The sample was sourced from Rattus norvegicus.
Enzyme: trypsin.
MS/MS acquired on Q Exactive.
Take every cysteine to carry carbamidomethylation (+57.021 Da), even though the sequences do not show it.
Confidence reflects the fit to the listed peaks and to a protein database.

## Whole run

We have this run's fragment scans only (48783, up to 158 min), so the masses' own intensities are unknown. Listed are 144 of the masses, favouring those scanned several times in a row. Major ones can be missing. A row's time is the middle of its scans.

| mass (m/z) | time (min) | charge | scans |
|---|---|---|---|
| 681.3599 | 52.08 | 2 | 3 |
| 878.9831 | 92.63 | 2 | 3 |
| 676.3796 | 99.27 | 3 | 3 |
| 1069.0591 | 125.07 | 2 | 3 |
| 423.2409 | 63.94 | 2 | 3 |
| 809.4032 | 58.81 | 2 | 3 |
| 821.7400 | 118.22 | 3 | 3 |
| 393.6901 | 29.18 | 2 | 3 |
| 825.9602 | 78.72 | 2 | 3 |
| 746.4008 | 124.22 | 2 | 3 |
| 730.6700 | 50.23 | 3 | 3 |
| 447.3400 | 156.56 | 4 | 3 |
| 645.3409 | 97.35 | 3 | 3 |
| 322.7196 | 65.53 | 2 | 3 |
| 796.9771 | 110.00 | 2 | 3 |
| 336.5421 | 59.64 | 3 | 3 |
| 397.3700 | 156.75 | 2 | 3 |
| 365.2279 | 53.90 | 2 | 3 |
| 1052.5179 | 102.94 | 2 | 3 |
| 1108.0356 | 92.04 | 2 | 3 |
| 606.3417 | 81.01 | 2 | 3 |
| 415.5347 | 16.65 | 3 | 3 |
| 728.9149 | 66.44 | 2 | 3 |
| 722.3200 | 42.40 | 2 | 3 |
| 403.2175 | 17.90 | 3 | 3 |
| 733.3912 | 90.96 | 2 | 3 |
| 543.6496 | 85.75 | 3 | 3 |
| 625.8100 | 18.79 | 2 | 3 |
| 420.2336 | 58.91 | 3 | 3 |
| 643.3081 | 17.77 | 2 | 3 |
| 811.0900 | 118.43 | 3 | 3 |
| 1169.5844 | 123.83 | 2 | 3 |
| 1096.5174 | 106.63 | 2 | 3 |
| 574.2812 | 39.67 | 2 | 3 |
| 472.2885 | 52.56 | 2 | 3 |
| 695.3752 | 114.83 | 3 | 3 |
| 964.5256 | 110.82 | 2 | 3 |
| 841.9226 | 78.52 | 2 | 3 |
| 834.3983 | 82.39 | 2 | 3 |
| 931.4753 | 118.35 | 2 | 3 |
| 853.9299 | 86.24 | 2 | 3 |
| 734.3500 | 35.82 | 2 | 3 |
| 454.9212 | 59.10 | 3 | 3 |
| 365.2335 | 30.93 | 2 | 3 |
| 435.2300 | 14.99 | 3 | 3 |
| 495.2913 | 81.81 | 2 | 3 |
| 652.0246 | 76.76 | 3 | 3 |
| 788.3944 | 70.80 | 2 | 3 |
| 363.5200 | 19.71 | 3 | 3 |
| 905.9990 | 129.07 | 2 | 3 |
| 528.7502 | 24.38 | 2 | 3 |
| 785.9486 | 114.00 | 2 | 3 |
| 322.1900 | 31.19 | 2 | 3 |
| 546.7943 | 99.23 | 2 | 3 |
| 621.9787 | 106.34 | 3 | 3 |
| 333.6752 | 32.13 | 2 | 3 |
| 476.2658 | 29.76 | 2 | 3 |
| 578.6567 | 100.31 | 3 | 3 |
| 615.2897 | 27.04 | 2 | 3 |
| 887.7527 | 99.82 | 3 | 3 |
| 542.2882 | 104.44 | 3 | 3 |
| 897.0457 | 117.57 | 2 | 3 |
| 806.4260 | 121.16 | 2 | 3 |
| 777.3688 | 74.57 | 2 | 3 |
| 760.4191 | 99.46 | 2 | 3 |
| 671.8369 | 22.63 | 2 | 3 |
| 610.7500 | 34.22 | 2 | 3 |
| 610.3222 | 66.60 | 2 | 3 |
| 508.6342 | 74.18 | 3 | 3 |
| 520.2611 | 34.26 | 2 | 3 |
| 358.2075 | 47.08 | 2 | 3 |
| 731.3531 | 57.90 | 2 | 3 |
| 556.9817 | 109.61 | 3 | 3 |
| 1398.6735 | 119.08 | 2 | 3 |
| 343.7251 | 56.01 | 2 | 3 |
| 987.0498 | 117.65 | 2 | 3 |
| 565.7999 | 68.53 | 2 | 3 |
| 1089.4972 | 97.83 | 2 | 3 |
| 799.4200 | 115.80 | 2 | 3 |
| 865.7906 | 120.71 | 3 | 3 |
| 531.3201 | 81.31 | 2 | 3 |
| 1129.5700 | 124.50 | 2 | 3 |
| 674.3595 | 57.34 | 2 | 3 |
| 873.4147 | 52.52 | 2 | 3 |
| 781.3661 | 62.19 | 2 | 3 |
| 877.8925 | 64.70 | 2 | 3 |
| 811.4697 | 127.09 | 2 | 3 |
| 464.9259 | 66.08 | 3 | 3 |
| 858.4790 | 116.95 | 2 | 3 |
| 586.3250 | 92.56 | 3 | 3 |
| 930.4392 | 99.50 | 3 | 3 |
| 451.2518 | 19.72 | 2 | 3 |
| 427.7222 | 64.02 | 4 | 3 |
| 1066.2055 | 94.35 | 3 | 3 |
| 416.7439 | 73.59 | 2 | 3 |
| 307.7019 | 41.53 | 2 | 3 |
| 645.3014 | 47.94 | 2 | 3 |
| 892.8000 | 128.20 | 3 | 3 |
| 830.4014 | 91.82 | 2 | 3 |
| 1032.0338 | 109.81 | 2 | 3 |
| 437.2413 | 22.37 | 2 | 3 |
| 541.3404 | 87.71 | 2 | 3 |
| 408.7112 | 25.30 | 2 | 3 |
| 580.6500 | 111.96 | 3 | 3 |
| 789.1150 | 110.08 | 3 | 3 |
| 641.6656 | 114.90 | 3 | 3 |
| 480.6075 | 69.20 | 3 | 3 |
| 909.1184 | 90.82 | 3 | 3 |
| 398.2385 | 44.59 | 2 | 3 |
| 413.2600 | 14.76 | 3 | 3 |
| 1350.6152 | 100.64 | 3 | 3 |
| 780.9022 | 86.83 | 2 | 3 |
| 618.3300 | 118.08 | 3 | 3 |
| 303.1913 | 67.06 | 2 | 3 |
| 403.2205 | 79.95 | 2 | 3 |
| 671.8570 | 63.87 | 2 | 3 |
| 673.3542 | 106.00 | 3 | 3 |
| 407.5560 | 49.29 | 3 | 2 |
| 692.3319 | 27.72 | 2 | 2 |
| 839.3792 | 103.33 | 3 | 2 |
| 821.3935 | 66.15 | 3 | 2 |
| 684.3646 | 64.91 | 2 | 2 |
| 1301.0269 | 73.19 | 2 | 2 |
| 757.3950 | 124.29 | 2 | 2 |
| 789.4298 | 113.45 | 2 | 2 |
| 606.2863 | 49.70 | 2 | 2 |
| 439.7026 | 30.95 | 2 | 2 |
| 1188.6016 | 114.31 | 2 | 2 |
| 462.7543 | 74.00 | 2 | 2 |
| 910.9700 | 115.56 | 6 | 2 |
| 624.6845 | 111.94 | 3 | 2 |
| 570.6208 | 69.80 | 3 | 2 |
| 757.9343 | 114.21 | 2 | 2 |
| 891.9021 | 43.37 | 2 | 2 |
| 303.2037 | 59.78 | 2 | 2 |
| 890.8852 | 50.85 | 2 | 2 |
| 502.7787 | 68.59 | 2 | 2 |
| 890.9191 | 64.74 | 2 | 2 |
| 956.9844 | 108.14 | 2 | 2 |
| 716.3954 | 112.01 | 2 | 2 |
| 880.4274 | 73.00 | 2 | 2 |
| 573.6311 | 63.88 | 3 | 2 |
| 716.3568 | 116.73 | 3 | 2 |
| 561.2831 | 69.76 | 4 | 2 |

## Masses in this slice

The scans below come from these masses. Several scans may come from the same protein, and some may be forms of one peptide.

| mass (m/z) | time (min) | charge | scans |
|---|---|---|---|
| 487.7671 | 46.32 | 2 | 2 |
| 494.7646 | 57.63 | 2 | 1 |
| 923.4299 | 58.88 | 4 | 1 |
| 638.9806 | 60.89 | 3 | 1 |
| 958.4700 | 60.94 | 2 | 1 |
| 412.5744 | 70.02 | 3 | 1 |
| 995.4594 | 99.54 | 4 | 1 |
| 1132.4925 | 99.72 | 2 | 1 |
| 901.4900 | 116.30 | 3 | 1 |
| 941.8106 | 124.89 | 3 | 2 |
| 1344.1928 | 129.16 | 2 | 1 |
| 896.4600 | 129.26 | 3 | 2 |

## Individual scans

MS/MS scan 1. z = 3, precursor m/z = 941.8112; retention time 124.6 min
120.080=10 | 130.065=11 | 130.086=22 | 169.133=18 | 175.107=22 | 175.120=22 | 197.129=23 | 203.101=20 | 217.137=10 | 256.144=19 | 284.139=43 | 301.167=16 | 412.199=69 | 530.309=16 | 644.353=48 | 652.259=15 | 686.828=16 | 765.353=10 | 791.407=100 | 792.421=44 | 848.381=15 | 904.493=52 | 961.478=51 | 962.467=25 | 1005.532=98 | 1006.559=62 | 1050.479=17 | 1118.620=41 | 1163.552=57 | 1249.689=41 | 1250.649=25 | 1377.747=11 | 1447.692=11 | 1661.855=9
Potential peptides:
#1 TTPVIDGHNDLPWQMLTLFNNQLR: 0.99
From: Dipeptidase 1 (Dpep1, P31430)
Explained peaks: y1 = 175.120 | y4 = 530.309 | y5 = 644.353 | y6 = 791.407 | y7 = 904.493 | y8 = 1005.532 | y9 = 1118.620 | y10 = 1249.689 | y11 = 1377.747 | b2 = 203.101 | b10 = 1050.479 | b11 = 1163.552 | a2 = 175.107 | internal-PV-CO = 169.133 | internal-PV = 197.129 | internal-PW-CO = 256.144 | internal-PW = 284.139 | immonium F = 120.080

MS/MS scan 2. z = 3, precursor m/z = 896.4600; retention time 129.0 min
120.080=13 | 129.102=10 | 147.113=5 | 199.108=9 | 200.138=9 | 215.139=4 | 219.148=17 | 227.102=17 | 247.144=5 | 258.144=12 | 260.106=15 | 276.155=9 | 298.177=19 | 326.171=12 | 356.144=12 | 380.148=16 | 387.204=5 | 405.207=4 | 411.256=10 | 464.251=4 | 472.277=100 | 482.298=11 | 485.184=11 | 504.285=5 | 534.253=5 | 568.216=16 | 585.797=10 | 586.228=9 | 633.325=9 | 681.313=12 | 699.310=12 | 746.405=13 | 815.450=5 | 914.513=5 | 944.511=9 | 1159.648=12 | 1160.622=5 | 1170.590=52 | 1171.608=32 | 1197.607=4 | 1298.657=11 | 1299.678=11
Potential peptides:
#1 VFSAVELVSNIMQVPEEETIPVEK: 0.99
From: Dipeptidase 1 (Dpep1, P31430)
Explained peaks: y1 = 147.113 | y2 = 276.155 | y4 = 472.277 | y7 = 815.450 | y10 = 1170.590 | y10 2+ = 585.797 | b2 = 247.144 | b5 = 504.285 | b6 = 633.325 | b7 = 746.405 | b11 = 1159.648 | y1-H2O = 129.102 | y2-H2O = 258.144 | b4-H2O = 387.204 | a2 = 219.148 | internal-PE-CO = 199.108 | internal-TI = 215.139 | internal-PE = 227.102 | internal-MQ = 260.106 | internal-VPE = 326.171 | internal-PEE = 356.144 | internal-PEEE = 485.184 | immonium F = 120.080

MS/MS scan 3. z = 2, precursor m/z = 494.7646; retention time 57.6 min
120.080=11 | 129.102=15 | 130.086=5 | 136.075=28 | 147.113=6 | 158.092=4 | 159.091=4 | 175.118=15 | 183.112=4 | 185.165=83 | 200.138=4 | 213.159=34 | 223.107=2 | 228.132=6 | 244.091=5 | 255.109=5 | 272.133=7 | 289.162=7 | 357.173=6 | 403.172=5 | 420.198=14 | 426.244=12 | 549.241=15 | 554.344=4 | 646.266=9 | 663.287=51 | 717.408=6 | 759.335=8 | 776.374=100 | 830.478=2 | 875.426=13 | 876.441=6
Potential peptides:
#1 LVLNEMNR: 0.99
From: Dipeptidase 1 (Dpep1, P31430)
Explained peaks: y1 = 175.118 | y2 = 289.162 | y3 = 420.198 | y4 = 549.241 | y5 = 663.287 | y6 = 776.374 | y7 = 875.426 | b2 = 213.159 | y1-NH3 = 158.092 | y2-NH3 = 272.133 | y3-NH3 = 403.172 | y5-NH3 = 646.266 | y6-NH3 = 759.335 | a2 = 185.165 | internal-LN-CO = 200.138 | internal-LN = 228.132 | internal-NE = 244.091 | internal-LNE = 357.173

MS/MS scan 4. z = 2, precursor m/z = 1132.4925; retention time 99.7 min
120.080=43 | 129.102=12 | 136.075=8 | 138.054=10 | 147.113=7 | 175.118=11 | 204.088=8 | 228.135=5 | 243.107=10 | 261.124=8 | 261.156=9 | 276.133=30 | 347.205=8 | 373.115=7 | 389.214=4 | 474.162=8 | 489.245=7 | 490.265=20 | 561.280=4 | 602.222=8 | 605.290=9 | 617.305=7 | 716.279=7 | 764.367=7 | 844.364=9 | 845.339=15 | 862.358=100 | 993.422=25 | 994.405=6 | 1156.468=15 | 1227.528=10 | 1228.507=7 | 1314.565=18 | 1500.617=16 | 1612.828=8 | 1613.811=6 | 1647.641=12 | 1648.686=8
Potential peptides:
#1 AGFVGGQFWSAYMPCDTQNK: 0.99
From: Dipeptidase 1 (Dpep1, P31430)
Explained peaks: y1 = 147.113 | y2 = 261.156 | y3 = 389.214 | y4 = 490.265 | y5 = 605.290 | y7 = 862.358 | y8 = 993.422 | y9 = 1156.468 | y10 = 1227.528 | y11 = 1314.565 | y12 = 1500.617 | b3 = 276.133 | b6 = 489.245 | b7 = 617.305 | b8 = 764.367 | y1-H2O = 129.102 | y7-H2O = 844.364 | y7-NH3 = 845.339 | internal-QN = 243.107 | internal-PCD = 373.115 | internal-PCDT = 474.162 | internal-PCDTQ = 602.222 | immonium F = 120.080 | immonium Y = 136.075

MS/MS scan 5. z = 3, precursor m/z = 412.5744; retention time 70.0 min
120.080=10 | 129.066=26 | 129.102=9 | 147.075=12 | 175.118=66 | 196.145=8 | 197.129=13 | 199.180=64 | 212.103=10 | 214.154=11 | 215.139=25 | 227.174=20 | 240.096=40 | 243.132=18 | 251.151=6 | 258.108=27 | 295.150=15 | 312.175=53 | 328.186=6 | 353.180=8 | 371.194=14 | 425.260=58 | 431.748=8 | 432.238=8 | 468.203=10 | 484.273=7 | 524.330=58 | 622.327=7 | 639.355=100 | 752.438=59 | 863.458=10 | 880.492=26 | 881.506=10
Potential peptides:
#1 ILEQIDVIHR: 0.99
From: Dipeptidase 1 (Dpep1, P31430)
Explained peaks: y1 = 175.118 | y2 = 312.175 | y3 = 425.260 | y4 = 524.330 | y5 = 639.355 | y6 = 752.438 | y7 = 880.492 | b2 = 227.174 | b4 = 484.273 | y2-NH3 = 295.150 | y5-NH3 = 622.327 | y7-NH3 = 863.458 | y7-H2O 2+ = 431.748 | y7-NH3 2+ = 432.238 | a2 = 199.180 | internal-LE-CO = 215.139 | internal-EQ-H2O = 240.096 | internal-LE = 243.132 | internal-IH = 251.151 | internal-EQ = 258.108 | internal-IDV = 328.186

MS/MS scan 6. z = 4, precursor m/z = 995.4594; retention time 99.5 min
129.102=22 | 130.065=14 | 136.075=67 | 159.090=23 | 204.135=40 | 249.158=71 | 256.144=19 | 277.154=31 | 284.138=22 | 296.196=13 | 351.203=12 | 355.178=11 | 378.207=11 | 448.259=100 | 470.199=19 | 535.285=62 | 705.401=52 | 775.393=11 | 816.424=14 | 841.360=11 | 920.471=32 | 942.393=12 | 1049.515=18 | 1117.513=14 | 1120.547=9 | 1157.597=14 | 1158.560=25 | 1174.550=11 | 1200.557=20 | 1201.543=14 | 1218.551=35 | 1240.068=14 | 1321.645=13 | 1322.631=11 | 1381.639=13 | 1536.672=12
Potential peptides:
#1 YLTLTHNCNTPWADNWLVDKGDDEAESQGLSPFGK: 0.90
From: Dipeptidase 1 (Dpep1, P31430)
Explained peaks: y2 = 204.135 | y3 = 351.203 | y4 = 448.259 | y5 = 535.285 | y7 = 705.401 | y9 = 920.471 | y10 = 1049.515 | y11 = 1120.547 | y15 = 1536.672 | b2 = 277.154 | b3 = 378.207 | b9 = 1117.513 | b10 = 1218.551 | y1-H2O = 129.102 | y8-NH3 = 816.424 | b10-H2O = 1200.557 | b10-NH3 = 1201.543 | a2 = 249.158 | internal-PW-CO = 256.144 | internal-PW = 284.138 | internal-PWA = 355.178 | internal-PWAD = 470.199 | immonium Y = 136.075 | immonium W = 159.090

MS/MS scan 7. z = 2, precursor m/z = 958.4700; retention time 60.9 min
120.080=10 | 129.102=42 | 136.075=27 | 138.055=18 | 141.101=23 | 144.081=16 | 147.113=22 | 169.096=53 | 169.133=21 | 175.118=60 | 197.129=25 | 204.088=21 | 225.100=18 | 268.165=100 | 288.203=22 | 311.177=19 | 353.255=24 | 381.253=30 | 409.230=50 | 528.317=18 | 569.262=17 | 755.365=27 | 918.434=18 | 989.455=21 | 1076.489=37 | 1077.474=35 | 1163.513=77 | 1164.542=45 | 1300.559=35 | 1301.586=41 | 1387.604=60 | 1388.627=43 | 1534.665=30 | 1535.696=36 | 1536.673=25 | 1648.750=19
Potential peptides:
#1 APVIFSHSSAYSVCPHR via the M+1 peak: 0.99
From: Dipeptidase 1 (Dpep1, P31430)
Explained peaks: y1 = 175.118 | y3 = 409.230 | y4 = 569.262 | y6 = 755.365 | y7 = 918.434 | y8 = 989.455 | y9 = 1076.489 | y10 = 1163.513 | y12 = 1387.604 | y13 = 1534.665 | b2 = 169.096 | b3 = 268.165 | b4 = 381.253 | b5 = 528.317 | a2 = 141.101 | a4 = 353.255 | internal-PV-CO = 169.133 | internal-PV = 197.129 | internal-SH = 225.100 | immonium F = 120.080 | immonium Y = 136.075

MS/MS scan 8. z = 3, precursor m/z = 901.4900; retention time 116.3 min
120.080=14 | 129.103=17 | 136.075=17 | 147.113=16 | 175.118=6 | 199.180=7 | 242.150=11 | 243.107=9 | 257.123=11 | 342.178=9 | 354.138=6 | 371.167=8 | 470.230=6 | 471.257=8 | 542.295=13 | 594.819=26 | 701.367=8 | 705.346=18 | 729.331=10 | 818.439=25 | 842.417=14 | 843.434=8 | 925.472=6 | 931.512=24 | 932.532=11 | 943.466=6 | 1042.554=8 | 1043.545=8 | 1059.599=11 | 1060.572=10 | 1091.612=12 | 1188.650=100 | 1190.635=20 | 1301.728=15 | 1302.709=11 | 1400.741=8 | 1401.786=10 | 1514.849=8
Potential peptides:
#1 KDQVAYLIQ[Deamidated]QNVIPPFCNLLTVK: 0.45
#2 KDQVAYLIQQNVIPPFCNLLTVK via the M+1 peak: 0.35
#3 KDQVAYLIQQN[Deamidated]VIPPFCNLLTVK: 0.10
#4 KDQVAYLIQQ[Deamidated]NVIPPFCNLLTVK: 0.05
From: Karyopherin subunit alpha 4 (Kpna4, F7FQB8)
Explained peaks for the first candidate: y1 = 147.113 | y9 = 1091.612 | y10 = 1188.650 | y11 = 1301.728 | b4 = 471.257 | b5 = 542.295 | b6 = 705.346 | b7 = 818.439 | b8 = 931.512 | b9 = 1060.572 | b10 2+ = 594.819 | b12 2+ = 701.367 | b13 = 1514.849 | y1-H2O = 129.103 | b9-H2O = 1042.554 | b9-NH3 = 1043.545 | internal-QN = 243.107 | internal-QNV = 342.178 | immonium F = 120.080 | immonium Y = 136.075

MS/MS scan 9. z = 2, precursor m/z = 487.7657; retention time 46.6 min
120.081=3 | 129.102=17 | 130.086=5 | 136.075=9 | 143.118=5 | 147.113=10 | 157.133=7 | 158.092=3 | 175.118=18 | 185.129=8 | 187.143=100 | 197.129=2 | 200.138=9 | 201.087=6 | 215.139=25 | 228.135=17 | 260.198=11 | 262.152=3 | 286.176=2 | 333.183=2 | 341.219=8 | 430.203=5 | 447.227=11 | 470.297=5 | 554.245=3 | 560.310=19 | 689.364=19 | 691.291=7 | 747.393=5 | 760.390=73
Potential peptides:
#1 TLAEINASR: 0.99
From: Cytoplasmic dynein 1 intermediate chain 2 (Dync1i2, Q62871)
Explained peaks: y1 = 175.118 | y2 = 262.152 | y3 = 333.183 | y4 = 447.227 | y5 = 560.310 | y6 = 689.364 | y7 = 760.390 | b2 = 215.139 | b3 = 286.176 | y1-NH3 = 158.092 | y4-NH3 = 430.203 | b2-H2O = 197.129 | a2 = 187.143 | internal-LA-CO = 157.133 | internal-LA = 185.129 | internal-IN-CO = 200.138 | internal-AE = 201.087 | internal-IN = 228.135

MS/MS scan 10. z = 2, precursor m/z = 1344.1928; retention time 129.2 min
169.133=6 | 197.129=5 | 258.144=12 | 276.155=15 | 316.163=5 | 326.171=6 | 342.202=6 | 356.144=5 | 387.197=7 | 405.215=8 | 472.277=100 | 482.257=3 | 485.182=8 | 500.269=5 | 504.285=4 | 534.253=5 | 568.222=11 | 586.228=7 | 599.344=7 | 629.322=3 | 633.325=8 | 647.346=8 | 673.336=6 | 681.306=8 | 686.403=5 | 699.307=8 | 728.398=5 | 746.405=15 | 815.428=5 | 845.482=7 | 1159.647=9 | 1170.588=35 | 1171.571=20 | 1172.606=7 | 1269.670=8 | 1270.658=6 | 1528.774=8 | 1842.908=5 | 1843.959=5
The same neutral mass as scan 2, at another charge and at about the same time. Recurring here: scan 2's b5, b6, b7, b11, y2, y4 and y10.
Potential peptides:
#1 VFSAVELVSNIMQVPEEETIPVEK: 0.90
From: Dipeptidase 1 (Dpep1, P31430)
Explained peaks: y2 = 276.155 | y4 = 472.277 | y6 = 686.403 | y10 = 1170.588 | y11 = 1269.670 | y13 = 1528.774 | y16 = 1842.908 | b4 = 405.215 | b5 = 504.285 | b6 = 633.325 | b7 = 746.405 | b8 = 845.482 | b11 = 1159.647 | y2-H2O = 258.144 | b3-H2O = 316.163 | b4-H2O = 387.197 | b7-H2O = 728.398 | internal-VP-CO = 169.133 | internal-VP = 197.129 | internal-VPE = 326.171 | internal-VEL = 342.202 | internal-PEE = 356.144

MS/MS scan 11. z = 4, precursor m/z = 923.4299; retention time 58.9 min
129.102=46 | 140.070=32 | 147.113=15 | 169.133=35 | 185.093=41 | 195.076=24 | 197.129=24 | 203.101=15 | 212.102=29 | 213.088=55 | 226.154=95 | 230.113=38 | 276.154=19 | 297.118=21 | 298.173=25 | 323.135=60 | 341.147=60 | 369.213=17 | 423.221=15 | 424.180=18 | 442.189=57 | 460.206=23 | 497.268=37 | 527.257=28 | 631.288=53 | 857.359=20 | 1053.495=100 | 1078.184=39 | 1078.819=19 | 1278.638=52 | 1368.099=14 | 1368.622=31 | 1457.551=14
Potential peptides:
#1 ETQTPVTAQPKEDEEEEDDVAAPKPPVEPEEEK: 0.90
From: Cytoplasmic dynein 1 intermediate chain 2 (Dync1i2, Q62871)
Explained peaks: y1 = 147.113 | y2 = 276.154 | y3 2+ = 203.101 | y5 = 631.288 | y9 = 1053.495 | y9 2+ = 527.257 | y11 = 1278.638 | y24 2+ = 1368.099 | b4 = 460.206 | y1-H2O = 129.102 | b2-H2O = 213.088 | b3-H2O = 341.147 | b4-H2O = 442.189 | internal-PV-CO = 169.133 | internal-PV = 197.129 | internal-TQ-H2O = 212.102 | internal-PK = 226.154 | internal-TQ = 230.113 | internal-TPV = 298.173 | internal-PVTA = 369.213 | internal-PPVE = 423.221 | internal-PVTAQ = 497.268

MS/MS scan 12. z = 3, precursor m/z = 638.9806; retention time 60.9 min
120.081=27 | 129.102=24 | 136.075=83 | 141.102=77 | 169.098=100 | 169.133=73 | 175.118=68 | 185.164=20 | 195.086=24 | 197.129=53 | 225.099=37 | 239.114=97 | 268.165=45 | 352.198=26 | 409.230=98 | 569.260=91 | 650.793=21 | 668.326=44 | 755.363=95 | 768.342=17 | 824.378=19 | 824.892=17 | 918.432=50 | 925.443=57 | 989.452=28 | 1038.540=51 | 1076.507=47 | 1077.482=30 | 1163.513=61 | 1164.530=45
Potential peptides:
#1 APVIFSHSSAYSVCPHR: 0.99
From: Dipeptidase 1 (Dpep1, P31430)
Explained peaks: y1 = 175.118 | y3 = 409.230 | y4 = 569.260 | y5 = 668.326 | y6 = 755.363 | y7 = 918.432 | y8 = 989.452 | y9 = 1076.507 | y10 = 1163.513 | y11 2+ = 650.793 | y14 2+ = 824.378 | b2 = 169.098 | b3 = 268.165 | a2 = 141.102 | internal-PV-CO = 169.133 | internal-PV = 197.129 | internal-SH = 225.099 | immonium F = 120.081 | immonium Y = 136.075

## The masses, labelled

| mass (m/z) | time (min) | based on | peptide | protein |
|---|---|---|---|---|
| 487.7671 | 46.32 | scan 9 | TLAEINASR | Dync1i2 |
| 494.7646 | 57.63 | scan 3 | LVLNEMNR | Dpep1 |
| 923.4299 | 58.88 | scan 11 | ETQTPVTAQPKEDEEEEDDVAAPKPPVEPEEEK | Dync1i2 |
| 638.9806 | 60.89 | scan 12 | APVIFSHSSAYSVCPHR | Dpep1 |
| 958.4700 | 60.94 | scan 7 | APVIFSHSSAYSVCPHR via the M+1 peak | Dpep1 |
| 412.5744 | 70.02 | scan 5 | ILEQIDVIHR | Dpep1 |
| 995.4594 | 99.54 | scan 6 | YLTLTHNCNTPWADNWLVDKGDDEAESQGLSPFGK | Dpep1 |
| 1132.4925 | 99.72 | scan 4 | AGFVGGQFWSAYMPCDTQNK | Dpep1 |
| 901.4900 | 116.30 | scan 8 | KDQVAYLIQ[Deamidated]QNVIPPFCNLLTVK (modification uncertain) | Kpna4 |
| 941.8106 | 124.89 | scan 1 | TTPVIDGHNDLPWQMLTLFNNQLR | Dpep1 |
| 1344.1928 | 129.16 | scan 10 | VFSAVELVSNIMQVPEEETIPVEK | Dpep1 |
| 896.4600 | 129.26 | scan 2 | VFSAVELVSNIMQVPEEETIPVEK | Dpep1 |

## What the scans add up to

- Scans 1, 2, 3, 4, 5, 6, 7, 10 and 12: 7 peptides of Dipeptidase 1 (Dpep1, P31430). These scans cover residues 29-52, 73-92, 98-107, 163-205, 229-245 and 349-372 of its 410 residues.
- Scans 9 and 11: 2 peptides of Cytoplasmic dynein 1 intermediate chain 2 (Dync1i2, Q62871). These scans cover residues 159-191 and 617-625 of its 638 residues.